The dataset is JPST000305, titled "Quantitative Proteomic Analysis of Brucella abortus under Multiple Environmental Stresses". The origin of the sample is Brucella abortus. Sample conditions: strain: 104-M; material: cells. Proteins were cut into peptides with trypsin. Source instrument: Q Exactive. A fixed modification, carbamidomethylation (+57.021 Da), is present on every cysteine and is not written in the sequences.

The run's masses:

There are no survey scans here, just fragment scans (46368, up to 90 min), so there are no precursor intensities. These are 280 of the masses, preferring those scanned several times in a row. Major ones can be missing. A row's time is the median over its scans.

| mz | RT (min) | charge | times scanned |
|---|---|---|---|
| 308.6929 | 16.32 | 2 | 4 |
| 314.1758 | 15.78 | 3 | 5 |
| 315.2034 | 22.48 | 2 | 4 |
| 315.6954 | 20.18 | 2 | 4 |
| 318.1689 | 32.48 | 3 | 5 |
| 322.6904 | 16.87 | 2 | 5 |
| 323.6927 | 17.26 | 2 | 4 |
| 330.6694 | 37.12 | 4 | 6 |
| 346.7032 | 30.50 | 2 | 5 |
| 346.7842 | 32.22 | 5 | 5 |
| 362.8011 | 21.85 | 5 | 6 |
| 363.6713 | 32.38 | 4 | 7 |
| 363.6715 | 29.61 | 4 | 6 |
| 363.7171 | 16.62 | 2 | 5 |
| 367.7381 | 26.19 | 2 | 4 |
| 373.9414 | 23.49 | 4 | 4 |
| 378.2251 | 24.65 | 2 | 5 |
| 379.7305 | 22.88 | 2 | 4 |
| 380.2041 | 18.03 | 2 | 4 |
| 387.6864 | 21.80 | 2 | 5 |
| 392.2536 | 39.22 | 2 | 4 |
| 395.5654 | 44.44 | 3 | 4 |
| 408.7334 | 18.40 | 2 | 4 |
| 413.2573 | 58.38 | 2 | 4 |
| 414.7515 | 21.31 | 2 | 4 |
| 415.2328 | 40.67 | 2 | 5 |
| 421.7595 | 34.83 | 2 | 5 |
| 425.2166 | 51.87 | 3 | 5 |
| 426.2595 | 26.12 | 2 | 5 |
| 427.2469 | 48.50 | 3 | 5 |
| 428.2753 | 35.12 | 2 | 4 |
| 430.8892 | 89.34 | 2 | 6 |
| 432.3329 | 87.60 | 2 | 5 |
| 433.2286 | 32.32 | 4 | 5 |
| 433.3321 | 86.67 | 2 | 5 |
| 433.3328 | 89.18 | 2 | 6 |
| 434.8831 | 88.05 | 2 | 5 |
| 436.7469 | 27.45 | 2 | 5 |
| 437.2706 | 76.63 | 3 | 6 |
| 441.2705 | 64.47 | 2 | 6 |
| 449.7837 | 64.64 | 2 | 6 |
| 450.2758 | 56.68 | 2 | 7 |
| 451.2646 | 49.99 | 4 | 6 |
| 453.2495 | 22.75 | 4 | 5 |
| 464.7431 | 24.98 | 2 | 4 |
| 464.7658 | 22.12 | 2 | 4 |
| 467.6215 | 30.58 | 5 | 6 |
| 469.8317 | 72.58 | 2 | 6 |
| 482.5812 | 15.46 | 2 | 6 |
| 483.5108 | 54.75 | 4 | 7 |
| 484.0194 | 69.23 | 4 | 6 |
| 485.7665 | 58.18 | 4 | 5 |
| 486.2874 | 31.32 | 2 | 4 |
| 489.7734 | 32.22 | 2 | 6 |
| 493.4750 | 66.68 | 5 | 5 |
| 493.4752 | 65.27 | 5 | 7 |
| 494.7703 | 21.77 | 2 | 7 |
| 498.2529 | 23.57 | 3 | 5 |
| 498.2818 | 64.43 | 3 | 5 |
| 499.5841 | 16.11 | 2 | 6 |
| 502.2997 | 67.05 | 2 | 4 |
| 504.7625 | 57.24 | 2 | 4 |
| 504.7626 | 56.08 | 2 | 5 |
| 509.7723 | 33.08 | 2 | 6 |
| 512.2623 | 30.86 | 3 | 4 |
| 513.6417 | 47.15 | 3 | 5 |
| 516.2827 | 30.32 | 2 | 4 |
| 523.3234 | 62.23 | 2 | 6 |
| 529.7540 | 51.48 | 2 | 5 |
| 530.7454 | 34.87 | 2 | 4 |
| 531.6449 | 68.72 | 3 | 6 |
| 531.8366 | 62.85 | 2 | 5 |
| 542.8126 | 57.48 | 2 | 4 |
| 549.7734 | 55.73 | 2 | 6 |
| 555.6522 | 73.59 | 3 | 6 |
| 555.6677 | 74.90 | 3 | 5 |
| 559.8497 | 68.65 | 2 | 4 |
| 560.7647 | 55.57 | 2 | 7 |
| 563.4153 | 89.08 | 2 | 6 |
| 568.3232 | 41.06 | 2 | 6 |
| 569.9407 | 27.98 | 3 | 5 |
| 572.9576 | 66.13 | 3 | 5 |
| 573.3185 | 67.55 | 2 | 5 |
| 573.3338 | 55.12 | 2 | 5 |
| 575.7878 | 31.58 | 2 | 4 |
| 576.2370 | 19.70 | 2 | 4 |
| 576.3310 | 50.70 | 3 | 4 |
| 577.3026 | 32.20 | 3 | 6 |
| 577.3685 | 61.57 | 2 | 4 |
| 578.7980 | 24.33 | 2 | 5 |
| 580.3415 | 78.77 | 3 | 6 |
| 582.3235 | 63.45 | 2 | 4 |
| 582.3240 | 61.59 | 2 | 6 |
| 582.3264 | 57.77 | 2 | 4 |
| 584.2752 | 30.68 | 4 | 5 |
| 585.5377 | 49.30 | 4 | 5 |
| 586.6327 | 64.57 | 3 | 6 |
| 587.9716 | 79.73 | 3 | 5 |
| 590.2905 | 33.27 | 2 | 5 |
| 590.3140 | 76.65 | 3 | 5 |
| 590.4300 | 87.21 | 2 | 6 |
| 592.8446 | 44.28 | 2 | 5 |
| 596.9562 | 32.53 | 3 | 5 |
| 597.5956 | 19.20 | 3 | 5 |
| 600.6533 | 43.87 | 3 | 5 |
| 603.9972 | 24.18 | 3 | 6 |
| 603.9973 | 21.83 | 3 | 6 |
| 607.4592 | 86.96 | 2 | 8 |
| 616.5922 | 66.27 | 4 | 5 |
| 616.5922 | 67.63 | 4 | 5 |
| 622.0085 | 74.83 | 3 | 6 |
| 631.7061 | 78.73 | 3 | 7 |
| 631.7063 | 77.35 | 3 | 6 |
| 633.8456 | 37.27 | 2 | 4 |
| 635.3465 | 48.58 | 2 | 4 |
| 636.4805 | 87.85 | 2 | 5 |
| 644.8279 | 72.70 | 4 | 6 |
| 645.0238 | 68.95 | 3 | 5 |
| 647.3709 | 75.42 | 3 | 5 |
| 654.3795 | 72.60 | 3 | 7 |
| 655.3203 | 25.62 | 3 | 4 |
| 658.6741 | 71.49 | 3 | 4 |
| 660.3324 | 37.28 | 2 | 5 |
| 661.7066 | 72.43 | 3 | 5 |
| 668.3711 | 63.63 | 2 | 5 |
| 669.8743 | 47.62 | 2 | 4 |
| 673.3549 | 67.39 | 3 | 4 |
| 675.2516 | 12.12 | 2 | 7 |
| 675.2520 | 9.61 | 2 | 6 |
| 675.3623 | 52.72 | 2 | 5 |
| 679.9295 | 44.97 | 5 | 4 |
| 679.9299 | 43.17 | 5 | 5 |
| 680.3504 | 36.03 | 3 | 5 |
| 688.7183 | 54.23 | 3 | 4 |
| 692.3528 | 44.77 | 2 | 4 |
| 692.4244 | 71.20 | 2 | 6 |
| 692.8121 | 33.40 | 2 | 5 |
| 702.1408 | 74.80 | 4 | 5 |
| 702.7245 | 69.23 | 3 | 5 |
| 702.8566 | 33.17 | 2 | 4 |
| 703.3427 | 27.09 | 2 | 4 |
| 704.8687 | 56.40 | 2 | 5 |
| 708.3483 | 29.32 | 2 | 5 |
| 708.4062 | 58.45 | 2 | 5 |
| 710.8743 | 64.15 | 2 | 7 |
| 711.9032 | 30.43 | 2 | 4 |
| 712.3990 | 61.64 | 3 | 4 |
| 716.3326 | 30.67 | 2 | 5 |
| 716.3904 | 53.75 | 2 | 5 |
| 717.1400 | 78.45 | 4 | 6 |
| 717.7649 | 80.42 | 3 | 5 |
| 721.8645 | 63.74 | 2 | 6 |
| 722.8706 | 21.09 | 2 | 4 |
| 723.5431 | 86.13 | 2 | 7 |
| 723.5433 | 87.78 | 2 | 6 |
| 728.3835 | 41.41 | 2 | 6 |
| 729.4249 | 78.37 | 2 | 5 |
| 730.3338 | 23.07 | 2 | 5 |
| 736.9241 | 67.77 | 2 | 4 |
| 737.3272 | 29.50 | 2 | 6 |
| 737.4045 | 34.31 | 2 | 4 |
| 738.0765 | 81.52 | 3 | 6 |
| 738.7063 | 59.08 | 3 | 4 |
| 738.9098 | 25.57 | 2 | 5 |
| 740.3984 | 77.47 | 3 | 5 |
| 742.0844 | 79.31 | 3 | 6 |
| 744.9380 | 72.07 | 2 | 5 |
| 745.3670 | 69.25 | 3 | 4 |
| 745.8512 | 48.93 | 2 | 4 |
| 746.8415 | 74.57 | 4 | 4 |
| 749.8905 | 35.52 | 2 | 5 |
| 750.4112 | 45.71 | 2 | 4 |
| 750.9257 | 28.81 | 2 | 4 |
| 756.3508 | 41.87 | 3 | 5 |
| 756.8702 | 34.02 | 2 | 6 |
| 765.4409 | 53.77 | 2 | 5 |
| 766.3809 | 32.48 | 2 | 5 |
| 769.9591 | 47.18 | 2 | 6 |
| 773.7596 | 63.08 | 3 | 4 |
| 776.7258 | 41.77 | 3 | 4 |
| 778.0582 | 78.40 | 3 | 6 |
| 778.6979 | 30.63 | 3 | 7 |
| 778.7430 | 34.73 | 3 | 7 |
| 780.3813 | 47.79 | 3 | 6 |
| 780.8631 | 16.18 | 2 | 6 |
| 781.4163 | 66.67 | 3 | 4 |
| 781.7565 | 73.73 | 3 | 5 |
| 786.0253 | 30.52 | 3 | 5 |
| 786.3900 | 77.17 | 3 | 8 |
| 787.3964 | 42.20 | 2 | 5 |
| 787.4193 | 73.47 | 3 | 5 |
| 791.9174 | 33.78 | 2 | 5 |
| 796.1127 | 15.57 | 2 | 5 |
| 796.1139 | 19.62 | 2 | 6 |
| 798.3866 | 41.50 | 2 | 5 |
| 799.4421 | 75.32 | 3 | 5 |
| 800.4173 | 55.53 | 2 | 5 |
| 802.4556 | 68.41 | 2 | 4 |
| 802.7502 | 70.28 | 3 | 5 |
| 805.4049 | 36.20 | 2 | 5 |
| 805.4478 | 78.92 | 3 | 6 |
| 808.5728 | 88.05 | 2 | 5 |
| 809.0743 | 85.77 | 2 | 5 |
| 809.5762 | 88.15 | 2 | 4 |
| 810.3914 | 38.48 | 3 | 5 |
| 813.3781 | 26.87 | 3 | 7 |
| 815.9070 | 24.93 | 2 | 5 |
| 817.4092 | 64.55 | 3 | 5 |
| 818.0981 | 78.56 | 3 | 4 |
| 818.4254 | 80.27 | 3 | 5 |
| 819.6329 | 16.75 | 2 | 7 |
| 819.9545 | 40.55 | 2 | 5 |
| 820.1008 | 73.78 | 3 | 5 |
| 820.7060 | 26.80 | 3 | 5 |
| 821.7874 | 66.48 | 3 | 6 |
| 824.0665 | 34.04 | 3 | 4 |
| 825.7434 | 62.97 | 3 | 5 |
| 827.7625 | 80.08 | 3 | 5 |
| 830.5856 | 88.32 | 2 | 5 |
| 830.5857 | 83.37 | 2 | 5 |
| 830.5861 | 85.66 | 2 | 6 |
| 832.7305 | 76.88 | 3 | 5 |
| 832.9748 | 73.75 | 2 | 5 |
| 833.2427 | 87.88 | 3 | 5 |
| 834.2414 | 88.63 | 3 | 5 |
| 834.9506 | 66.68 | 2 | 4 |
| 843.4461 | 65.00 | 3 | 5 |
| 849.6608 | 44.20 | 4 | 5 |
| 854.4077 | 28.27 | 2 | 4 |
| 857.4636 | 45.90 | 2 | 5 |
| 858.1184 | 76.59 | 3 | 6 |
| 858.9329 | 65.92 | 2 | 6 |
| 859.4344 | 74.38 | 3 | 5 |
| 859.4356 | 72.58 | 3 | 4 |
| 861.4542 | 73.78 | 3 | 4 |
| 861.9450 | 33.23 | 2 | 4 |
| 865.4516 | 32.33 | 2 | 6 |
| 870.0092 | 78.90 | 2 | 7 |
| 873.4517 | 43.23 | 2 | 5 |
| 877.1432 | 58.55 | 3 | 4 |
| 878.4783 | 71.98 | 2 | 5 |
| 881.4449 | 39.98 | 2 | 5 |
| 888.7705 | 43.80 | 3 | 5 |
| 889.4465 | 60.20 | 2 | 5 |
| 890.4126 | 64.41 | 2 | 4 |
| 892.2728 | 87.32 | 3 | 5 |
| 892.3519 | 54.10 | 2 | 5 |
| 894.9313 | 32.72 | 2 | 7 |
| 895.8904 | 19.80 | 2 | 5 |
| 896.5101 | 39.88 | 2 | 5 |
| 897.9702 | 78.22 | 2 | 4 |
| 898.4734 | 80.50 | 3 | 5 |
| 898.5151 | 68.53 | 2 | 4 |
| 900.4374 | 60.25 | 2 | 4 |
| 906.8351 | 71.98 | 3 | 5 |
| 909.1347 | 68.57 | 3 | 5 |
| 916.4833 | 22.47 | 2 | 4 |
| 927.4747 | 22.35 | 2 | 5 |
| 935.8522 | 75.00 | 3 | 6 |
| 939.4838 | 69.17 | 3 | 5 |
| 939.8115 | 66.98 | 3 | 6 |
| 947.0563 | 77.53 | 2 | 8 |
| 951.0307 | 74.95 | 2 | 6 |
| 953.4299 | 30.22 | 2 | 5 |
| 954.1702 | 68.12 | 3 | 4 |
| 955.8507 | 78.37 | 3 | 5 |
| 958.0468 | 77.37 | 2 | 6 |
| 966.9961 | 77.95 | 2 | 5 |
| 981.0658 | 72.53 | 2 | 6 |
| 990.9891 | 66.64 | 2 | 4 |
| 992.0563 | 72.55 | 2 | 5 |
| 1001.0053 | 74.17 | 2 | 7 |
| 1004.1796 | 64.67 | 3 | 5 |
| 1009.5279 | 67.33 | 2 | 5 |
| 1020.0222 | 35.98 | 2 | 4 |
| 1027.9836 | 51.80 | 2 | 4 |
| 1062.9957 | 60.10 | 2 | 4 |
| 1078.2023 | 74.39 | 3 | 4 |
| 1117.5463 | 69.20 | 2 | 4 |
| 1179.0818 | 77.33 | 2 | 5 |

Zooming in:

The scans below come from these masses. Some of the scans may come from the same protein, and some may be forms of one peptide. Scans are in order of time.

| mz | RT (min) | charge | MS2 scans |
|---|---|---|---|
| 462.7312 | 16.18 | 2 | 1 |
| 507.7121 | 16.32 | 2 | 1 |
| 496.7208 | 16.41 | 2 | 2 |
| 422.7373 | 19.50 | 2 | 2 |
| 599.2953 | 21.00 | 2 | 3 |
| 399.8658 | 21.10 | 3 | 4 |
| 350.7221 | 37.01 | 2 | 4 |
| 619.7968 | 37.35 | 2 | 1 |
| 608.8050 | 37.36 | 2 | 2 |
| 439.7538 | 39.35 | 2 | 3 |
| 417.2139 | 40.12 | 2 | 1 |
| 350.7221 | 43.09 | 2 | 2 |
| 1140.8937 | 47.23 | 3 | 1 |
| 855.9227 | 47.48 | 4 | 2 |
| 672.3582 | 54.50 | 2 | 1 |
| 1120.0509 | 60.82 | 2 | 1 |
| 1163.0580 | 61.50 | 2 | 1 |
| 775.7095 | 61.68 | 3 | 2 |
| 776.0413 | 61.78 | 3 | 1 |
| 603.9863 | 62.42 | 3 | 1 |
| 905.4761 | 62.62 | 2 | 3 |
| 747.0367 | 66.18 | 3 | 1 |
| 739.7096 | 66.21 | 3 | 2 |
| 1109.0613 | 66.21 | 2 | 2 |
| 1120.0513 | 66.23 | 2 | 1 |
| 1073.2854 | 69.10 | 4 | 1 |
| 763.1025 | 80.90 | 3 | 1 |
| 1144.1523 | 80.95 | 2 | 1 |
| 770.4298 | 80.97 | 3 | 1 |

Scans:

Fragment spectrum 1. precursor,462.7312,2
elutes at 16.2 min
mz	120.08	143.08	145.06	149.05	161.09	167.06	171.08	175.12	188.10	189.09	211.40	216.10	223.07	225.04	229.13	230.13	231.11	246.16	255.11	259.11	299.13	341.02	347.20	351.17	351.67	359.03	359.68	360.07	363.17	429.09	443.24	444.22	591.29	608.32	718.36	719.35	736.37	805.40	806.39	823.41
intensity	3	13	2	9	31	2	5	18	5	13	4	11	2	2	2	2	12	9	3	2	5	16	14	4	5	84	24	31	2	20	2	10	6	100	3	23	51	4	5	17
Explained peaks: y1 at 175.12, y2 at 246.16, y3 at 347.20, y5 at 608.32, y6 at 736.37, y7 at 823.41, b2 at 189.09, y2-NH3 at 229.13, y4-H2O at 443.24, y4-NH3 at 444.22, y5-NH3 at 591.29, y6-H2O at 718.36, y6-NH3 at 719.35, y6-H2O^2 at 359.68, y7-H2O at 805.40, b2-H2O at 171.08, b3-H2O at 299.13, a2 at 161.09, int(SQ-CO) at 188.10, int(SQ) at 216.10, int(SQF) at 363.17, Imm-F at 120.08
Top hit: TSQFNTAR
Reliability: 99%
Protein: GDP-mannose 4,6-dehydratase (gmd, Q57EK3)

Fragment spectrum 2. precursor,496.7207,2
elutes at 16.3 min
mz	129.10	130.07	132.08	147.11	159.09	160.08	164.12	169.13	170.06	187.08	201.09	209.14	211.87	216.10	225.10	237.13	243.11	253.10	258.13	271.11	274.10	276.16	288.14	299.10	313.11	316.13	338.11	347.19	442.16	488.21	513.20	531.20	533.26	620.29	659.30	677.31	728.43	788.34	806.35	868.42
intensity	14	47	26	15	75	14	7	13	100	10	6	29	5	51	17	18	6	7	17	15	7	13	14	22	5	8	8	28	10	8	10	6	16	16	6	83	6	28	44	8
Explained peaks: y1 at 147.11, y2 at 276.16, y3 at 347.19, y5 at 533.26, y6 at 620.29, y7 at 677.31, y8 at 806.35, b2 at 316.13, y1-H2O at 129.10, y7-H2O at 659.30, y8-H2O at 788.34, a2 at 288.14, p-NH3^2 at 488.21, int(EA) at 201.09, int(EGS) at 274.10, Imm-W at 159.09
Top hit: WEGSGEAEK
Reliability: 99%
Protein: GDP-mannose 4,6-dehydratase (gmd, Q57EK3)

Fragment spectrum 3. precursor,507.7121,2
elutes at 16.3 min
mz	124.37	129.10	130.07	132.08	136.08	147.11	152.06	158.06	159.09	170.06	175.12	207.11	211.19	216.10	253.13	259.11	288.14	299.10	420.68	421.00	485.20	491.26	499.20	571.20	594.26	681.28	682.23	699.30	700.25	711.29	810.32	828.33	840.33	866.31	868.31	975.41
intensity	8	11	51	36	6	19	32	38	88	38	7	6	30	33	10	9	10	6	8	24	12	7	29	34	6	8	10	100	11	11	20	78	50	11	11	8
Explained peaks: y1 at 147.11, y7 at 699.30, y8 at 828.33, b8 at 868.31, y1-H2O at 129.10, y7-H2O at 681.28, y8-H2O at 810.32, a2 at 288.14, p-NH3^2 at 499.20, Imm-W at 159.09
Top hit: WEGSGEAEK, carrying a sodium ion in place of a proton (+21.982 Da) at an undetermined site
Reliability: 40%
Protein: GDP-mannose 4,6-dehydratase (gmd, Q57EK3), if the peptide is right

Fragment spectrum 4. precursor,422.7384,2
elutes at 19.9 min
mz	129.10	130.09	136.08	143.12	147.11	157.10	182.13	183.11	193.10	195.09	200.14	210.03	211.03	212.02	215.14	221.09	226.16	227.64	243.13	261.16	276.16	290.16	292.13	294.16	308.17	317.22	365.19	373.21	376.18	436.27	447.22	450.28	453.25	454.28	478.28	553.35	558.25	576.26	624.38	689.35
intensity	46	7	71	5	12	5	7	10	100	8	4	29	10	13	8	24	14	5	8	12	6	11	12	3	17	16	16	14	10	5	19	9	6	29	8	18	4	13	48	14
Explained peaks: y1 at 147.11, y3 at 317.22, y4 at 454.28, y4^2 at 227.64, y5 at 553.35, y6 at 624.38, b2 at 221.09, b3 at 292.13, y1-H2O at 129.10, y1-NH3 at 130.09, y4-H2O at 436.27, a2 at 193.10, int(HG) at 195.09, int(VHG) at 294.16, int(AVH) at 308.17, int(AVHG) at 365.19, Imm-Y at 136.08
Top hit: GYAVHGIK
Reliability: 99%
Protein: GDP-mannose 4,6-dehydratase (gmd, Q57EK3)

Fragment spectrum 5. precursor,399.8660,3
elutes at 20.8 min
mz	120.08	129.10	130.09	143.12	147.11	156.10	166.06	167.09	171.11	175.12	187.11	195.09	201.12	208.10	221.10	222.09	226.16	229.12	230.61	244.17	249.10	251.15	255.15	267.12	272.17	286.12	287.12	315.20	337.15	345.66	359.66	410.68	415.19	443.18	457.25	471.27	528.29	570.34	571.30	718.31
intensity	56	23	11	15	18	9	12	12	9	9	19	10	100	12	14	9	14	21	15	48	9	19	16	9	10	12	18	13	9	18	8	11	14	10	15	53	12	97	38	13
Explained peaks: y1 at 147.11, y2 at 244.17, y3 at 315.20, y1-H2O at 129.10, y1-NH3 at 130.09, y2-H2O at 226.16, b2-H2O at 249.10, b4-H2O at 443.18, b4-H2O^2 at 222.09, b5-H2O^2 at 286.12, b6-H2O at 718.31, b6-H2O^2 at 359.66, Imm-F at 120.08
Top hit: EHGHQFFAPK
Reliability: 90%
Protein: GDP-mannose 4,6-dehydratase (gmd, Q57EK3)

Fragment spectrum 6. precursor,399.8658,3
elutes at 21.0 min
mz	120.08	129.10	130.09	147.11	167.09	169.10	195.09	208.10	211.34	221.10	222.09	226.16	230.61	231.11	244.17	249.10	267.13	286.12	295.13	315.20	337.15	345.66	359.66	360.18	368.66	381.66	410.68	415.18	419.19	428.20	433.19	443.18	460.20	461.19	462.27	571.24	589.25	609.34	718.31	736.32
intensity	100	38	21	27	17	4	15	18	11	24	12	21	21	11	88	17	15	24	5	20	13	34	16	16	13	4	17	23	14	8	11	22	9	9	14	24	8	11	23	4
Same precursor as scan 5 and at about the same time. Recurring here: that scan's y1, y2 and y3.
Explained peaks: y1 at 147.11, y2 at 244.17, y3 at 315.20, y4 at 462.27, y5 at 609.34, b4 at 461.19, b5 at 589.25, b5^2 at 295.13, b6 at 736.32, b6^2 at 368.66, y1-H2O at 129.10, y2-H2O at 226.16, b2-H2O at 249.10, b4-H2O at 443.18, b4-H2O^2 at 222.09, b5-H2O at 571.24, b5-H2O^2 at 286.12, b6-H2O at 718.31, b6-H2O^2 at 359.66, b7-H2O^2 at 433.19, int(HG-CO) at 167.09, int(AP) at 169.10, int(HG) at 195.09, int(HGHQ) at 460.20, Imm-F at 120.08
Top hit: EHGHQFFAPK
Reliability: 99%
Protein: GDP-mannose 4,6-dehydratase (gmd, Q57EK3)

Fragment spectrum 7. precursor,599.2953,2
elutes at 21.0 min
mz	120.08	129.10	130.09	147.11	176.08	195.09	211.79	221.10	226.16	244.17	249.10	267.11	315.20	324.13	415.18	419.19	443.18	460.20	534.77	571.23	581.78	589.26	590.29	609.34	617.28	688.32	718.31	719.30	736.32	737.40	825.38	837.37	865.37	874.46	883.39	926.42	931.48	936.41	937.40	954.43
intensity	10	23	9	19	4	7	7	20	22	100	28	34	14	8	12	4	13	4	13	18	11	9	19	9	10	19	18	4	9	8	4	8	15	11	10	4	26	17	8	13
Same neutral mass as scan 5, at another charge and at about the same time. Recurring here: that scan's y1, y2 and y3.
Explained peaks: y1 at 147.11, y2 at 244.17, y3 at 315.20, y5 at 609.34, y6 at 737.40, y7 at 874.46, y8 at 931.48, y9^2 at 534.77, b2 at 267.11, b3 at 324.13, b6 at 736.32, b7 at 883.39, b8 at 954.43, y1-H2O at 129.10, y1-NH3 at 130.09, y2-H2O at 226.16, b2-H2O at 249.10, b4-H2O at 443.18, b5-H2O at 571.23, b6-H2O at 718.31, b7-H2O at 865.37, b8-H2O at 936.41, b8-NH3 at 937.40, p-H2O^2 at 590.29, int(HG) at 195.09, int(HGHQ) at 460.20, Imm-F at 120.08
Top hit: EHGHQFFAPK
Reliability: 99%
Protein: GDP-mannose 4,6-dehydratase (gmd, Q57EK3)

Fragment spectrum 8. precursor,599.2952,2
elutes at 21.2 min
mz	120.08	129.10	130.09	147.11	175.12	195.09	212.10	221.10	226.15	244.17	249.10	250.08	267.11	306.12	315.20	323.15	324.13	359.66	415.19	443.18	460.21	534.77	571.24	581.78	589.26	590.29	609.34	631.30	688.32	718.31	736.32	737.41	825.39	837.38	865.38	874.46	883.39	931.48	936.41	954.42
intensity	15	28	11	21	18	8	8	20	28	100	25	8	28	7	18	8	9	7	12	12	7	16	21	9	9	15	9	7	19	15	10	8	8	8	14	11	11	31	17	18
Same precursor as scan 7 and at about the same time. Shared peaks include scan 7's y1, y2, y3, y5, y6, y7, y8 and y9^2.
Explained peaks: y1 at 147.11, y2 at 244.17, y3 at 315.20, y5 at 609.34, y6 at 737.41, y7 at 874.46, y8 at 931.48, y9^2 at 534.77, b2 at 267.11, b3 at 324.13, b5 at 589.26, b6 at 736.32, b7 at 883.39, b8 at 954.42, y1-H2O at 129.10, y1-NH3 at 130.09, b2-H2O at 249.10, b3-H2O at 306.12, b4-H2O at 443.18, b5-H2O at 571.24, b6-H2O at 718.31, b6-H2O^2 at 359.66, b7-H2O at 865.38, b8-H2O at 936.41, p-H2O^2 at 590.29, int(HG) at 195.09, int(GHQ) at 323.15, int(HGHQ) at 460.21, Imm-F at 120.08
Top hit: EHGHQFFAPK
Reliability: 99%
Protein: GDP-mannose 4,6-dehydratase (gmd, Q57EK3)

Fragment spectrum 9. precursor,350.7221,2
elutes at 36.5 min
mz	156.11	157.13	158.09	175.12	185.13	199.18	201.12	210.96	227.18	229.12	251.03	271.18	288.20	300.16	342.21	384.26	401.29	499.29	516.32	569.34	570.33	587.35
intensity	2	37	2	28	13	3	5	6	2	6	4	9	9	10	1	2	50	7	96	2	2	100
Explained peaks: y6 at 516.32, y7 at 587.35, b2 at 185.13, y6-NH3 at 499.29, y7-NH3 at 570.33, a2 at 157.13, p-NH3^2 at 342.21
Top hit: LAAAGIGK
Reliability: 90%
Protein: EntE, 2,3-dihydroxybenzoate-AMP ligase (entE, Q57A67)

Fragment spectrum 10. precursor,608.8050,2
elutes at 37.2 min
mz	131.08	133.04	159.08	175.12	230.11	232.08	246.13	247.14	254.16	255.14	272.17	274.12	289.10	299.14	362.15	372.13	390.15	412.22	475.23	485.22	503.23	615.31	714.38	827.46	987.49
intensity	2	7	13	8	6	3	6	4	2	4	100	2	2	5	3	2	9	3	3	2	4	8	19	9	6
Explained peaks: y1 at 175.12, y2 at 272.17, y5 at 615.31, y6 at 714.38, y7 at 827.46, y8 at 987.49, b2 at 159.08, b3 at 230.11, b4 at 390.15, b5 at 503.23, y2-NH3 at 255.14, b4-H2O at 372.13, b5-H2O at 485.22, a2 at 131.08, a4 at 362.15, a5 at 475.23, int(AC) at 232.08, int(CI-CO) at 246.13, int(CI) at 274.12, int(GAC) at 289.10, Imm-C(cam) at 133.04
Top hit: TGACIVEVDPR
Reliability: 99%
Protein: GDP-mannose 4,6-dehydratase (gmd, Q57EK3)

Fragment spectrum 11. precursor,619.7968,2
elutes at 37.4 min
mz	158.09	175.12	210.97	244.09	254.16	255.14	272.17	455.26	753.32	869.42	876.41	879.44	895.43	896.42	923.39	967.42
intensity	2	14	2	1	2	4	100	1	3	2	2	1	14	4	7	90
Explained peaks: none
Top hit: no reliable match

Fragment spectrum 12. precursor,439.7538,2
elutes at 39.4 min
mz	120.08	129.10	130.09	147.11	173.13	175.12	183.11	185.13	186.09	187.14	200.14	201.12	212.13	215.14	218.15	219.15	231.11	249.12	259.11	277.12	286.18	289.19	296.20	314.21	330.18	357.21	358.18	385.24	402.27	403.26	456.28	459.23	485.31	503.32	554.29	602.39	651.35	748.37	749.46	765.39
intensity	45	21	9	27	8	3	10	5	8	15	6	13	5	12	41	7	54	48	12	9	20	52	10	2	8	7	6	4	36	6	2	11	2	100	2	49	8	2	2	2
Explained peaks: y1 at 147.11, y2 at 218.15, y3 at 289.19, y4 at 402.27, y5 at 503.32, y6 at 602.39, y7 at 749.46, b2 at 277.12, y1-H2O at 129.10, y1-NH3 at 130.09, y2-H2O at 200.14, y2-NH3 at 201.12, y4-NH3 at 385.24, y5-H2O at 485.31, b2-H2O at 259.11, b3-H2O at 358.18, b4-H2O at 459.23, a2 at 249.12, int(LA) at 185.13, int(TL-CO) at 187.14, int(TL) at 215.14, int(TLA) at 286.18, int(VTL-H2O) at 296.20, int(VTL) at 314.21, int(TLAA) at 357.21, Imm-F at 120.08
Top hit: EFVTLAAK
Reliability: 99%
Protein: GDP-mannose 4,6-dehydratase (gmd, Q57EK3)

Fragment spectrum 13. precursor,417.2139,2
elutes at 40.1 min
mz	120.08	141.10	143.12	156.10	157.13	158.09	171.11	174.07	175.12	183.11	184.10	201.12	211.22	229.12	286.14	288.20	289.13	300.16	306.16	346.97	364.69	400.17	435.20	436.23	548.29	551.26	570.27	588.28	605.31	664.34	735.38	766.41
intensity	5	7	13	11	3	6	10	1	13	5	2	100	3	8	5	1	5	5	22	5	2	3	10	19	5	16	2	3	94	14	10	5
Explained peaks: y1 at 175.12, y2 at 306.16, y3 at 435.20, y4 at 548.29, y5 at 605.31, b2 at 229.12, b3 at 286.14, y1-NH3 at 158.09, y2-NH3 at 289.13, y5-NH3 at 588.28, a2 at 201.12, int(IG-CO) at 143.12, int(IG) at 171.11, int(GIE) at 300.16
Top hit: DIGIEMR
Reliability: 99%
Protein: GDP-mannose 4,6-dehydratase (gmd, Q57EK3)

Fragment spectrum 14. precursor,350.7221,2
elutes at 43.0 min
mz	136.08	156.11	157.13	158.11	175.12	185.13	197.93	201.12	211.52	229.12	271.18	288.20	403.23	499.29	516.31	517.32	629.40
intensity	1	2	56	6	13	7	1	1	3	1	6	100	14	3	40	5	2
Explained peaks: y6 at 516.31, b2 at 185.13, y6-NH3 at 499.29, a2 at 157.13
Top hit: LAAAGIGK
Reliability: 60%
Protein: EntE, 2,3-dihydroxybenzoate-AMP ligase (entE, Q57A67), if the peptide is right

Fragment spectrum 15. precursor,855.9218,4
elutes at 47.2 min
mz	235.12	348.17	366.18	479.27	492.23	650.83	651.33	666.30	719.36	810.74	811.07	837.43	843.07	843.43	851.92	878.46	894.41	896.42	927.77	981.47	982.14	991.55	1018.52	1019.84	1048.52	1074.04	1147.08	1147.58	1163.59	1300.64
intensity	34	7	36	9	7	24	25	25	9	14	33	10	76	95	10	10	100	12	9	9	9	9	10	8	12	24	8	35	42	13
Explained peaks: y8 at 878.46, y9 at 991.55, y11 at 1163.59, y12 at 1300.64, y12^2 at 650.83, y13^2 at 719.36, y19^2 at 1018.52, y21^2 at 1147.08, y22^3 at 810.74, y26^3 at 981.47, b3 at 366.18, b4 at 479.27, b7 at 894.41, y20-NH3^2 at 1074.04, b3-H2O at 348.17, int(PH) at 235.12, y12^2 13C at 651.33, y22^3 13C at 811.07
Top hit: IDHLYHDPHEQGVDLTLHHGDLTDTSSLVR
Reliability: 90%
Protein: GDP-mannose 4,6-dehydratase (gmd, Q57EK3)

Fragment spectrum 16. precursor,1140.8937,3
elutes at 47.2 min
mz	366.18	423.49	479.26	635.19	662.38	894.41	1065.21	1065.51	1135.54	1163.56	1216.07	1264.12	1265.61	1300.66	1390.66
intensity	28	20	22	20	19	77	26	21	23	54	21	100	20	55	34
Same neutral mass as scan 15, at another charge and at about the same time. Recurring here: scan 15's b3, b4, b7 and y12.
Explained peaks: y6 at 662.38, y12 at 1300.66, y23^2 at 1264.12, b3 at 366.18, b4 at 479.26, b7 at 894.41
Top hit: IDHLYHDPHEQGVDLTLHHGDLTDTSSLVR
Reliability: 60%
Protein: GDP-mannose 4,6-dehydratase (gmd, Q57EK3), if the peptide is right

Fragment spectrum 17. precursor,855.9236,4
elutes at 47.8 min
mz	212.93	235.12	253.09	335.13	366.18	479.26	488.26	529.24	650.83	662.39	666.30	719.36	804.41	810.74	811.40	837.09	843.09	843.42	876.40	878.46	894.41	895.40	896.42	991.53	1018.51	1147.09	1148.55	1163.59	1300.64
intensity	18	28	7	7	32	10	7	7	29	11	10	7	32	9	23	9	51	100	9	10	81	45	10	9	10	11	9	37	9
The same precursor as scan 15. The peaks in common include scan 15's y9, y11, y12, y12^2, y13^2, y19^2, y21^2 and y22^3.
Explained peaks: y6 at 662.39, y8 at 878.46, y9 at 991.53, y11 at 1163.59, y12 at 1300.64, y12^2 at 650.83, y13^2 at 719.36, y19^2 at 1018.51, y21^2 at 1147.09, y22^3 at 810.74, y23^3 at 843.09, b3 at 366.18, b4 at 479.26, b7 at 894.41, b7-H2O at 876.40, int(PH) at 235.12, int(DH) at 253.09, int(DHLY) at 529.24, y23^3 13C at 843.42
Top hit: IDHLYHDPHEQGVDLTLHHGDLTDTSSLVR
Reliability: 90%
Protein: GDP-mannose 4,6-dehydratase (gmd, Q57EK3)

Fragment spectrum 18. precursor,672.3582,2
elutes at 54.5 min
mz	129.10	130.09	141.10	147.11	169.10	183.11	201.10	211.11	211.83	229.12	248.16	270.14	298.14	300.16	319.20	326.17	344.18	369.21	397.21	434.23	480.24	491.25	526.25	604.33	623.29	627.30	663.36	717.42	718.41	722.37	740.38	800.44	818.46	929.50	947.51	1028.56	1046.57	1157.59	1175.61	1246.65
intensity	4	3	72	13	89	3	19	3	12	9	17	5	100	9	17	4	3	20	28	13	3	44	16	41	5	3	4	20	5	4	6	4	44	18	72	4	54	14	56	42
Explained peaks: y1 at 147.11, y2 at 248.16, y3 at 319.20, y4 at 434.23, y5 at 491.25, y6 at 604.33, y7 at 717.42, y8 at 818.46, y9 at 947.51, y10 at 1046.57, y11 at 1175.61, y12 at 1246.65, b2 at 169.10, b3 at 298.14, b4 at 397.21, b5 at 526.25, b6 at 627.30, b7 at 740.38, y1-H2O at 129.10, y1-NH3 at 130.09, y8-H2O at 800.44, y9-H2O at 929.50, y10-H2O at 1028.56, y11-H2O at 1157.59, b7-H2O at 722.37, a2 at 141.10, a3 at 270.14, a4 at 369.21, p-H2O^2 at 663.36, int(EV-H2O) at 211.11, int(EV) at 229.12, int(AEV) at 300.16, int(ETL-H2O) at 326.17, int(ETL) at 344.18
Top hit: PAEVETLLGDATK
Reliability: 99%
Protein: GDP-mannose 4,6-dehydratase (gmd, Q57EK3)

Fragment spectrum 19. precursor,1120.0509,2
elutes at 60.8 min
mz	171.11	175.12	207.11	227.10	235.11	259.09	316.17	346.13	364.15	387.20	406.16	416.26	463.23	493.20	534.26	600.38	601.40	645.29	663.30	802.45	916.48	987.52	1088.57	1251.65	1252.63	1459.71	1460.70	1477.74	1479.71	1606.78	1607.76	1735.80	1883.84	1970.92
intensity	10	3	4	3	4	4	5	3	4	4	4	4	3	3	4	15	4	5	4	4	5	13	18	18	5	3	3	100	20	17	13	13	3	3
Explained peaks: y1 at 175.12, y4 at 416.26, y6 at 600.38, y8 at 802.45, y9 at 916.48, y10 at 987.52, y11 at 1088.57, y12 at 1251.65, y14 at 1477.74, y15 at 1606.78, y16 at 1735.80, b2 at 171.11, y14-H2O at 1459.71, y14-NH3 at 1460.70, int(SF-CO) at 207.11, int(EP) at 227.10, int(SF) at 235.11, int(EE) at 259.09, int(SFE) at 364.15, int(FEE) at 406.16, int(SFEE) at 493.20
Top hit: VAVSFEEPEYTANSDALGALR
Reliability: 99%
Protein: GDP-mannose 4,6-dehydratase (gmd, Q57EK3)

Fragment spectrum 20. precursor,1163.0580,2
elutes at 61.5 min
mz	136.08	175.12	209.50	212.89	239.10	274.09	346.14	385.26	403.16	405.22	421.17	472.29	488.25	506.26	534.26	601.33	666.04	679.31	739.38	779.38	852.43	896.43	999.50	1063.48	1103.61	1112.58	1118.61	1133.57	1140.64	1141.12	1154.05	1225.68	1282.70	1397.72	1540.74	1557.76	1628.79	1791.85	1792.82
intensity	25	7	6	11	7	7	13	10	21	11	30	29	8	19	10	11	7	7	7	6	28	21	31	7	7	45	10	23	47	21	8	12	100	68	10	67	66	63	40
Explained peaks: y1 at 175.12, y3 at 385.26, y4 at 472.29, y5 at 601.33, y7 at 852.43, y8 at 999.50, y9 at 1112.58, y10 at 1225.68, y11 at 1282.70, y12 at 1397.72, y13 at 1557.76, y13^2 at 779.38, y14 at 1628.79, y15 at 1791.85, y15^2 at 896.43, b4 at 421.17, b5 at 534.26, y13-NH3 at 1540.74, b3-H2O at 346.14, b4-H2O at 403.16, b6-H2O at 679.31, a5 at 506.26, p-H2O^2 at 1154.05, int(AYGI) at 405.22, Imm-Y at 136.08
Top hit: EAYGIYACN[Deamidated]GILFNHESPLR
Reliability: 99%
Protein: GDP-mannose 4,6-dehydratase (gmd, Q57EK3)

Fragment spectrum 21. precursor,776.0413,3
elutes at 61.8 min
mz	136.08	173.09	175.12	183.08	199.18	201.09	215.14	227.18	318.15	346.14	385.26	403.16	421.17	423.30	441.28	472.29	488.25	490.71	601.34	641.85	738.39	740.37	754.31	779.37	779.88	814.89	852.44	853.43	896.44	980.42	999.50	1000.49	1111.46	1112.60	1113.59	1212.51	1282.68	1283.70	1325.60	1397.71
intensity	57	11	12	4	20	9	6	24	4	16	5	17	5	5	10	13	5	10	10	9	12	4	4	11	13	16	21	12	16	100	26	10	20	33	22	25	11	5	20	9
Explained peaks: y1 at 175.12, y3 at 385.26, y4 at 472.29, y5 at 601.34, y6 at 738.39, y7 at 852.44, y8 at 999.50, y9 at 1112.60, y11 at 1282.68, y11^2 at 641.85, y12 at 1397.71, y13^2 at 779.37, y14^2 at 814.89, y15^2 at 896.44, b2 at 201.09, b4 at 421.17, b2-H2O at 183.08, b3-H2O at 346.14, b4-H2O at 403.16, a2 at 173.09, int(IL-CO) at 199.18, int(IL) at 227.18, Imm-Y at 136.08, y13^2 13C at 779.88
Top hit: EAYGIYACN[Deamidated]GILFNHESPLR isolated at M+1
Reliability: 90%
Protein: GDP-mannose 4,6-dehydratase (gmd, Q57EK3)

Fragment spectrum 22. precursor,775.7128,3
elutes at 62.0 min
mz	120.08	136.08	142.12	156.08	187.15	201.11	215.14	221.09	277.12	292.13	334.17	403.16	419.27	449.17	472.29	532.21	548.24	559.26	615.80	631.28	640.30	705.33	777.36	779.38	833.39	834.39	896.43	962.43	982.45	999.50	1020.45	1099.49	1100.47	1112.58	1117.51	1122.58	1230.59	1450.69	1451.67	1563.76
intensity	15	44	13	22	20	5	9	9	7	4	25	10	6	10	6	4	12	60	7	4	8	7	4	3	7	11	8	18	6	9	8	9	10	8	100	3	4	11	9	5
Explained peaks: y4 at 472.29, y8 at 999.50, y9 at 1112.58, y8-NH3 at 982.45, b4-H2O at 403.16, Imm-F at 120.08, Imm-Y at 136.08
Top hit: EAYGIYACNGILFNHESPLR isolated at M+1
Reliability: 35%
Alternative assignments: EAYGIYACN[Deamidated]GILFNHESPLR [25%]
The extra dalton could be deamidation or an isotope peak.
Protein: GDP-mannose 4,6-dehydratase (gmd, Q57EK3), if the peptide is right

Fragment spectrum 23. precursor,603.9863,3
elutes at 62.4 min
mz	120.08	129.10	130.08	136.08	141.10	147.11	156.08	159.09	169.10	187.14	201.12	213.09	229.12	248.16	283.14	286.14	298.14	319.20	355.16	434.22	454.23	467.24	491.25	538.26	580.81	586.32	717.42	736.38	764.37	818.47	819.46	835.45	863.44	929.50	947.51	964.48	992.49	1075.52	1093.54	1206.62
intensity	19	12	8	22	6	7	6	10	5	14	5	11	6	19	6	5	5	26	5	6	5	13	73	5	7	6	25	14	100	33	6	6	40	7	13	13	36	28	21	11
Relative to scan 18, the neutral mass is about 466.24 Da heavier. Shared peaks include scan 18's y1, y2, y3, y4, y5, y7, y8 and y9. Shifted by that mass: that scan's b3 to 764.37 (b6 here), b4 to 863.44 (b7 here), b5 to 992.49 (b8 here), b6 to 1093.54 (b9 here), b7 to 1206.62 (b10 here).
Explained peaks: y1 at 147.11, y2 at 248.16, y3 at 319.20, y4 at 434.22, y5 at 491.25, y7 at 717.42, y8 at 818.47, y9 at 947.51, b3 at 467.24, b6 at 764.37, b7 at 863.44, b8 at 992.49, b9 at 1093.54, b10 at 1206.62, y1-H2O at 129.10, y6-H2O at 586.32, y9-H2O at 929.50, b9-H2O at 1075.52, b9-H2O^2 at 538.26, a2 at 283.14, a6 at 736.38, a7 at 835.45, int(PA-CO) at 141.10, int(PA) at 169.10, int(EV-CO) at 201.12, int(EV) at 229.12, int(LGD) at 286.14, int(PAE) at 298.14, Imm-F at 120.08, Imm-Y at 136.08
Top hit: YFRPAEVETLLGDATK
Reliability: 99%
Protein: GDP-mannose 4,6-dehydratase (gmd, Q57EK3)

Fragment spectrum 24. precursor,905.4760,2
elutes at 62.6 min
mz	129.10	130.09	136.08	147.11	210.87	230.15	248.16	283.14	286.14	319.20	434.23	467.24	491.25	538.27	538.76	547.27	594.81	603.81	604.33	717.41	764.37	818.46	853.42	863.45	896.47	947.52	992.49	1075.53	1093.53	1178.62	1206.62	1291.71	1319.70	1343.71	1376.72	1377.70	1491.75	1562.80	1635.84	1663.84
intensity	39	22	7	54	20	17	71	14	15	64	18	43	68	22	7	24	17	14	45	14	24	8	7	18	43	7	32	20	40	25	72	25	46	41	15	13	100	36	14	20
Same neutral mass as scan 23, at another charge and at about the same time. Shared peaks include scan 23's b10, y1, y2, y3, y4, y5, y7 and y8.
Explained peaks: y1 at 147.11, y2 at 248.16, y3 at 319.20, y4 at 434.23, y5 at 491.25, y6 at 604.33, y7 at 717.41, y8 at 818.46, y13 at 1343.71, b3 at 467.24, b6 at 764.37, b7 at 863.45, b8 at 992.49, b9 at 1093.53, b9^2 at 547.27, b10 at 1206.62, b10^2 at 603.81, b11 at 1319.70, b12 at 1376.72, b13 at 1491.75, b14 at 1562.80, b15 at 1663.84, y1-H2O at 129.10, y1-NH3 at 130.09, y2-H2O at 230.15, b9-H2O at 1075.53, b9-H2O^2 at 538.27, b9-NH3^2 at 538.76, b10-H2O^2 at 594.81, a2 at 283.14, a10 at 1178.62, a11 at 1291.71, a15 at 1635.84, p-H2O^2 at 896.47, int(LGD) at 286.14, Imm-Y at 136.08
Top hit: YFRPAEVETLLGDATK
Reliability: 99%
Protein: GDP-mannose 4,6-dehydratase (gmd, Q57EK3)

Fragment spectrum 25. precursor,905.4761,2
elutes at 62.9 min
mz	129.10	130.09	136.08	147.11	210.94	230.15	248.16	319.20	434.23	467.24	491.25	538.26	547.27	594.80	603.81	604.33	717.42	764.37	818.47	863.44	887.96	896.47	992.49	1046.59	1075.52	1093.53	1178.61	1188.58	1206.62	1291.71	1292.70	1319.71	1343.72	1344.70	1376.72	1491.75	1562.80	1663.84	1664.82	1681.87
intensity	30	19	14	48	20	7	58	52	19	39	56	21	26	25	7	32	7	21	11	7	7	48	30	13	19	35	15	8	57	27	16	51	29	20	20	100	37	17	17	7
Same precursor as scan 24 and at about the same time. Shared peaks include scan 24's y2, y3, y4, y5, y6, y7, y8 and y13.
Explained peaks: y1 at 147.11, y2 at 248.16, y3 at 319.20, y4 at 434.23, y5 at 491.25, y6 at 604.33, y7 at 717.42, y8 at 818.47, y10 at 1046.59, y13 at 1343.72, b3 at 467.24, b6 at 764.37, b7 at 863.44, b8 at 992.49, b9 at 1093.53, b9^2 at 547.27, b10 at 1206.62, b10^2 at 603.81, b11 at 1319.71, b12 at 1376.72, b13 at 1491.75, b14 at 1562.80, b15 at 1663.84, y1-H2O at 129.10, y1-NH3 at 130.09, y2-H2O at 230.15, b9-H2O at 1075.52, b9-H2O^2 at 538.26, b10-H2O^2 at 594.80, a11 at 1291.71, p-H2O^2 at 896.47, Imm-Y at 136.08
Top hit: YFRPAEVETLLGDATK
Reliability: 99%
Protein: GDP-mannose 4,6-dehydratase (gmd, Q57EK3)

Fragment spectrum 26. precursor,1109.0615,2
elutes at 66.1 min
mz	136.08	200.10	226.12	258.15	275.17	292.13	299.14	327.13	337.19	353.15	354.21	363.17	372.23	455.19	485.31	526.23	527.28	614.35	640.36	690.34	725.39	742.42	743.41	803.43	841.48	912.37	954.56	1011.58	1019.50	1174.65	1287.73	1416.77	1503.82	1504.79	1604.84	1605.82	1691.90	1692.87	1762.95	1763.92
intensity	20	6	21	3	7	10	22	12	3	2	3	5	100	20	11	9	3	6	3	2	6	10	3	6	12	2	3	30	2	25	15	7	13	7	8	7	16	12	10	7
Explained peaks: y2 at 275.17, y3 at 372.23, y4 at 485.31, y5 at 614.35, y6 at 742.42, y7 at 841.48, y8 at 954.56, y9 at 1011.58, y10 at 1174.65, y11 at 1287.73, y12 at 1416.77, y13 at 1503.82, y14 at 1604.84, y15 at 1691.90, y16 at 1762.95, b2 at 327.13, b3 at 455.19, b4 at 526.23, y2-NH3 at 258.15, y3-H2O at 354.21, y6-NH3 at 725.39, y13-H2O^2 at 743.41, b8-H2O at 912.37, a2 at 299.14, int(QA) at 200.10, int(PQ) at 226.12, int(YQ) at 292.13, int(YQA) at 363.17, Imm-Y at 136.08
Top hit: YYQASTSELYGLVQEIPQK
Reliability: 99%
Protein: GDP-mannose 4,6-dehydratase (gmd, Q57EK3)

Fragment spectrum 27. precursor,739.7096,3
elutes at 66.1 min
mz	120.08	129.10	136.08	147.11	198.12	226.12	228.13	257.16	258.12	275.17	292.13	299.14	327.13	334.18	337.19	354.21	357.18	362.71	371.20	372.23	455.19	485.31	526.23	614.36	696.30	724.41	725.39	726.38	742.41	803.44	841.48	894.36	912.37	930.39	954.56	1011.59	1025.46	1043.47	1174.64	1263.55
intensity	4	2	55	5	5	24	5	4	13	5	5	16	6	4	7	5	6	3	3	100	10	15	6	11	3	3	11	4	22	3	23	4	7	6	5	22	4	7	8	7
The same neutral mass as scan 26, at another charge and at about the same time. The peaks in common include scan 26's y3, y4, y5, y6, y7, y8, y9 and y10.
Explained peaks: y1 at 147.11, y2 at 275.17, y3 at 372.23, y4 at 485.31, y5 at 614.36, y6 at 742.41, y7 at 841.48, y8 at 954.56, y9 at 1011.59, y10 at 1174.64, b2 at 327.13, b3 at 455.19, b4 at 526.23, b8 at 930.39, b9 at 1043.47, b11 at 1263.55, y1-H2O at 129.10, y2-H2O at 257.16, y3-H2O at 354.21, y6-H2O at 724.41, y6-NH3 at 725.39, y6-H2O^2 at 362.71, b6-H2O at 696.30, b8-H2O at 912.37, b9-H2O at 1025.46, a2 at 299.14, int(PQ-CO) at 198.12, int(PQ) at 226.12, int(VQ) at 228.13, int(YQ) at 292.13, int(LYG) at 334.18, int(VQE) at 357.18, int(QEI) at 371.20, Imm-Y at 136.08
Top hit: YYQASTSELYGLVQEIPQK
Reliability: 99%
Protein: GDP-mannose 4,6-dehydratase (gmd, Q57EK3)

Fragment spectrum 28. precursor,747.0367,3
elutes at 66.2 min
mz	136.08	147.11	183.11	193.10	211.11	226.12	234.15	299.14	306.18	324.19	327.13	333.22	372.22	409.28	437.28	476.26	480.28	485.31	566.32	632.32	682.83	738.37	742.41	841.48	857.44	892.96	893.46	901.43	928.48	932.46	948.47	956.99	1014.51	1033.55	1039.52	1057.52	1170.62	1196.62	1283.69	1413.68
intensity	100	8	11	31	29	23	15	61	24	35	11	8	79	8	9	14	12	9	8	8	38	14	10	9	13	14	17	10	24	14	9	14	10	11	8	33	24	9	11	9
Explained peaks: none
Top hit: none found

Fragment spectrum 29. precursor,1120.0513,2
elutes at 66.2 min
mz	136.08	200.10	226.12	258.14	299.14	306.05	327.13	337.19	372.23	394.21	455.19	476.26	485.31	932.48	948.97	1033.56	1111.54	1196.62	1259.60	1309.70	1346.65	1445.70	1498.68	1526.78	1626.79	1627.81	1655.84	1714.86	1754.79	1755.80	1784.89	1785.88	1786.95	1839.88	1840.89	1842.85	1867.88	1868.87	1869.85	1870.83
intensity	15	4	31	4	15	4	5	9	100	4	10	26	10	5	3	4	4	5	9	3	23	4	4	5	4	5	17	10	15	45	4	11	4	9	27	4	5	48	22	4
Explained peaks: y3 at 372.23, y4 at 485.31, y9 at 1033.56, y10 at 1196.62, y11 at 1309.70, y16 at 1784.89, b2 at 327.13, b3 at 455.19, b15 at 1754.79, b16 at 1867.88, y2-NH3 at 258.14, a2 at 299.14, a16 at 1839.88, p-NH3^2 at 1111.54, Imm-Y at 136.08
Top hit: YYQASTSELYGLVQEIPQK + a sodium ion in place of a proton (+21.982 Da) (site open)
Reliability: 40%
Protein: GDP-mannose 4,6-dehydratase (gmd, Q57EK3), if the peptide is right

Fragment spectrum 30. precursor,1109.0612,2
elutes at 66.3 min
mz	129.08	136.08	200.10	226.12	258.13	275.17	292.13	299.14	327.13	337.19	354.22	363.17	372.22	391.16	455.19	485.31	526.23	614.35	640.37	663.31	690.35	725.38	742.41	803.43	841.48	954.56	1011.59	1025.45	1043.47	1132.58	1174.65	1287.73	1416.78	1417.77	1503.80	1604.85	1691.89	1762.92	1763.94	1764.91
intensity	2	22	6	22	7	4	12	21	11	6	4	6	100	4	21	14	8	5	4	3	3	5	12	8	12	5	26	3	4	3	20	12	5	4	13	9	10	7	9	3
The same precursor as scan 26 and at about the same time. The peaks in common include scan 26's y9, y10, y11, y12, y13, y14, y15 and y16.
Explained peaks: y2 at 275.17, y3 at 372.22, y4 at 485.31, y5 at 614.35, y6 at 742.41, y7 at 841.48, y8 at 954.56, y9 at 1011.59, y10 at 1174.65, y11 at 1287.73, y12 at 1416.78, y13 at 1503.80, y14 at 1604.85, y15 at 1691.89, y16 at 1762.92, b2 at 327.13, b3 at 455.19, b4 at 526.23, b9 at 1043.47, y3-H2O at 354.22, y6-NH3 at 725.38, b9-H2O at 1025.45, a2 at 299.14, int(QA) at 200.10, int(PQ) at 226.12, int(YQA) at 363.17, Imm-Y at 136.08
Top hit: YYQASTSELYGLVQEIPQK
Reliability: 99%
Protein: GDP-mannose 4,6-dehydratase (gmd, Q57EK3)

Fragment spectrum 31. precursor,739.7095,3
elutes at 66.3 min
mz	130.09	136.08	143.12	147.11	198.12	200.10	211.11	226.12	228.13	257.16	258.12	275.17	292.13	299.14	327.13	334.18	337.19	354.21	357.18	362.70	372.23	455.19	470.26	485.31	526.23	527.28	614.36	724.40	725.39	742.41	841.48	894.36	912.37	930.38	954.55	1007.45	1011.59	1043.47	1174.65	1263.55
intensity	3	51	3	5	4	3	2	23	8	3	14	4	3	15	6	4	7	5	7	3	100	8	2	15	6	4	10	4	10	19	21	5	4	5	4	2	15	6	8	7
Same precursor as scan 27 and at about the same time. Recurring here: that scan's y3, y4, y5, y6, y7, y8, y9 and y10.
Explained peaks: y1 at 147.11, y2 at 275.17, y3 at 372.23, y4 at 485.31, y5 at 614.36, y6 at 742.41, y7 at 841.48, y8 at 954.55, y9 at 1011.59, y10 at 1174.65, b2 at 327.13, b3 at 455.19, b4 at 526.23, b8 at 930.38, b9 at 1043.47, b11 at 1263.55, y1-NH3 at 130.09, y2-H2O at 257.16, y3-H2O at 354.21, y6-H2O at 724.40, y6-NH3 at 725.39, y6-H2O^2 at 362.70, b8-H2O at 912.37, a2 at 299.14, int(PQ-CO) at 198.12, int(QA) at 200.10, int(PQ) at 226.12, int(VQ) at 228.13, int(YQ) at 292.13, int(LYG) at 334.18, int(VQE) at 357.18, int(LVQE) at 470.26, Imm-Y at 136.08
Top hit: YYQASTSELYGLVQEIPQK
Reliability: 99%
Protein: GDP-mannose 4,6-dehydratase (gmd, Q57EK3)

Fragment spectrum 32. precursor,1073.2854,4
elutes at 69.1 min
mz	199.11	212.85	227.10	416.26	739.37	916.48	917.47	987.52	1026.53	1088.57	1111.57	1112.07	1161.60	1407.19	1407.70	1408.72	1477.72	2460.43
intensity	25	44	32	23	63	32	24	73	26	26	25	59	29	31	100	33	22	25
Against scan 19, the neutral mass is about 2051.03 Da heavier. Shared peaks include scan 19's y4, y9, y10, y11 and y14.
Explained peaks: y4 at 416.26, y9 at 916.48, y10 at 987.52, y11 at 1088.57, y14 at 1477.72, y14^2 at 739.37, b18^2 at 1026.53, b20^2 at 1111.57, b25^2 at 1407.19, y27-H2O^2 at 1407.70, int(EP-CO) at 199.11, int(EP) at 227.10, b20^2 13C at 1112.07
Top hit: IMQLVRPDEVYNLGAQSHVAVSFEEPEYTANSDALGALR
Reliability: 60%
Protein: GDP-mannose 4,6-dehydratase (gmd, Q57EK3), if the peptide is right

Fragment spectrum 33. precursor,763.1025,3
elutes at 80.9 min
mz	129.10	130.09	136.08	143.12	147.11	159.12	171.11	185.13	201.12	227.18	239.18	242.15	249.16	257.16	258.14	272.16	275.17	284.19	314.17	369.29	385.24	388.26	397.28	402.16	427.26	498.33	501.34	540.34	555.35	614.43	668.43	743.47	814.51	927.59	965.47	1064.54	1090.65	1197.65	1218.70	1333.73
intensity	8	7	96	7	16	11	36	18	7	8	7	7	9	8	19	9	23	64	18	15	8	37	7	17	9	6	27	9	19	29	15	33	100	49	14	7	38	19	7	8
Explained peaks: y1 at 147.11, y2 at 275.17, y3 at 388.26, y4 at 501.34, y5 at 614.43, y6 at 743.47, y7 at 814.51, y8 at 927.59, y9 at 1090.65, y11 at 1218.70, y12 at 1333.73, b2 at 171.11, b4 at 397.28, b5 at 498.33, b6 at 555.35, b7 at 668.43, b13 at 1197.65, y1-H2O at 129.10, y1-NH3 at 130.09, y2-H2O at 257.16, y2-NH3 at 258.14, a2 at 143.12, a4 at 369.29, int(AL) at 185.13, int(LI) at 227.18, int(LQ) at 242.15, int(ITG) at 272.16, int(LAE) at 314.17, int(LITG) at 385.24, int(TGQD) at 402.16, int(LAEL) at 427.26, Imm-Y at 136.08
Top hit: VALITGITGQDGAYLAELLLQK
Reliability: 99%
Protein: GDP-mannose 4,6-dehydratase (gmd, Q57EK3)

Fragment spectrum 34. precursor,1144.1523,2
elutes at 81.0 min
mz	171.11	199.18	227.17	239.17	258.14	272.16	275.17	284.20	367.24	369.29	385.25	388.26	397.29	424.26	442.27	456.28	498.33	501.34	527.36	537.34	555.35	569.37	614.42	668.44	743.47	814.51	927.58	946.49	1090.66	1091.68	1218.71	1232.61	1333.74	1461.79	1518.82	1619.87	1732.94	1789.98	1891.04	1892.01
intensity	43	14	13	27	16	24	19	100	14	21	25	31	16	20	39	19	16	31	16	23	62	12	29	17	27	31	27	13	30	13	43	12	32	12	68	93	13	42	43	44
The same neutral mass as scan 33, at another charge and at about the same time. Recurring here: scan 33's y4, y5, y6, y7, y8, y9, y11 and y12.
Explained peaks: y2 at 275.17, y3 at 388.26, y4 at 501.34, y5 at 614.42, y6 at 743.47, y7 at 814.51, y8 at 927.58, y9 at 1090.66, y11 at 1218.71, y12 at 1333.74, y13 at 1461.79, y14 at 1518.82, y15 at 1619.87, y16 at 1732.94, y17 at 1789.98, y18 at 1891.04, b2 at 171.11, b3 at 284.20, b4 at 397.29, b5 at 498.33, b6 at 555.35, b7 at 668.44, y2-NH3 at 258.14, b6-H2O at 537.34, a4 at 369.29, a6 at 527.36, int(ITG) at 272.16, int(LITG) at 385.25
Top hit: VALITGITGQDGAYLAELLLQK
Reliability: 99%
Protein: GDP-mannose 4,6-dehydratase (gmd, Q57EK3)

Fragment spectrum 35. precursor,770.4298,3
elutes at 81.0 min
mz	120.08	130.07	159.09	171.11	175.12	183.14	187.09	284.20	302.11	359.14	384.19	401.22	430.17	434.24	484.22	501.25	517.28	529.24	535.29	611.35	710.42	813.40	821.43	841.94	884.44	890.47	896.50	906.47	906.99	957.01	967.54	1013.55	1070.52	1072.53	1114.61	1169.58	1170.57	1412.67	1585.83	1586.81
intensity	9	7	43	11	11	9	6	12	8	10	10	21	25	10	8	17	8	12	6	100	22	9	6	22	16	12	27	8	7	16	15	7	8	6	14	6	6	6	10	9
Explained peaks: y15^2 at 821.43, y17^2 at 906.47, y18^2 at 957.01, y19^2 at 1013.55, b2 at 171.11, b3 at 284.20
Top hit: VALITGITGQDGAYLAELLLQK, carrying a sodium ion in place of a proton (+21.982 Da) at an undetermined site
Reliability: 40%
Protein: GDP-mannose 4,6-dehydratase (gmd, Q57EK3), if the peptide is right

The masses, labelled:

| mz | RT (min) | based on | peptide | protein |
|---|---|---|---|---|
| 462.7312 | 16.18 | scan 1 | TSQFNTAR | gmd |
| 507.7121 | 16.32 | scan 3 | WEGSGEAEK, carrying a sodium ion in place of a proton (+21.982 Da) at an undetermined site (only a guess) | gmd, if the peptide is right |
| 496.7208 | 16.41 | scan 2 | WEGSGEAEK | gmd |
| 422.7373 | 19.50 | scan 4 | GYAVHGIK | gmd |
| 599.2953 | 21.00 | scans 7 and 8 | EHGHQFFAPK | gmd |
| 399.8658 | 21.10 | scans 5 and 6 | EHGHQFFAPK | gmd |
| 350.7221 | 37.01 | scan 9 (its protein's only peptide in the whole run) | LAAAGIGK | entE (rests on one peptide) |
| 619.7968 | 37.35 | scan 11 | unknown | - |
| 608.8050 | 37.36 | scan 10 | TGACIVEVDPR | gmd |
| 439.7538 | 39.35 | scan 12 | EFVTLAAK | gmd |
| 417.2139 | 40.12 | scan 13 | DIGIEMR | gmd |
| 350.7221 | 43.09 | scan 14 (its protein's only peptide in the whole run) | LAAAGIGK (uncertain) | entE, if the peptide is right (rests on one peptide) |
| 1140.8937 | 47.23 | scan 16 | IDHLYHDPHEQGVDLTLHHGDLTDTSSLVR (uncertain) | gmd, if the peptide is right |
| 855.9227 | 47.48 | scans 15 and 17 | IDHLYHDPHEQGVDLTLHHGDLTDTSSLVR | gmd |
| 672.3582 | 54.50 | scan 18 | PAEVETLLGDATK | gmd |
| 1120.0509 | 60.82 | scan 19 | VAVSFEEPEYTANSDALGALR | gmd |
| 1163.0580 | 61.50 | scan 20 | EAYGIYACN[Deamidated]GILFNHESPLR | gmd |
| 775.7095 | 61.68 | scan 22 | EAYGIYACNGILFNHESPLR isolated at M+1 (only a guess) | gmd, if the peptide is right |
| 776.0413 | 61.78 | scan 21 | EAYGIYACN[Deamidated]GILFNHESPLR isolated at M+1 | gmd |
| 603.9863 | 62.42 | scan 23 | YFRPAEVETLLGDATK | gmd |
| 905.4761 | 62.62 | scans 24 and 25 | YFRPAEVETLLGDATK | gmd |
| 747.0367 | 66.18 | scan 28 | unknown | - |
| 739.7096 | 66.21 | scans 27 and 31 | YYQASTSELYGLVQEIPQK | gmd |
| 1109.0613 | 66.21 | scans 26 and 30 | YYQASTSELYGLVQEIPQK | gmd |
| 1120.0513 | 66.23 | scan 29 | YYQASTSELYGLVQEIPQK and a sodium ion in place of a proton (+21.982 Da), position not fixed by the fragments (only a guess) | gmd, if the peptide is right |
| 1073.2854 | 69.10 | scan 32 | IMQLVRPDEVYNLGAQSHVAVSFEEPEYTANSDALGALR (uncertain) | gmd, if the peptide is right |
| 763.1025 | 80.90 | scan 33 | VALITGITGQDGAYLAELLLQK | gmd |
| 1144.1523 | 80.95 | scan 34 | VALITGITGQDGAYLAELLLQK | gmd |
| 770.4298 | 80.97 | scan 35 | VALITGITGQDGAYLAELLLQK and a sodium ion in place of a proton (+21.982 Da), position not fixed by the fragments (only a guess) | gmd, if the peptide is right |

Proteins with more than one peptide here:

- Scans 1, 2, 4, 5, 6, 7, 8, 10, 12, 13, 15, 17, 18, 19, 20, 21, 23, 24, 25, 26, 27, 30, 31, 33 and 34: 14 peptides of GDP-mannose 4,6-dehydratase (gmd, Q57EK3). These scans cover residues 4-33, 36-73, 92-112, 128-146, 173-192, 261-284, 290-316 and 352-361 of its 362 residues. Scans 3, 16, 22, 29, 32 and 35 may belong here too.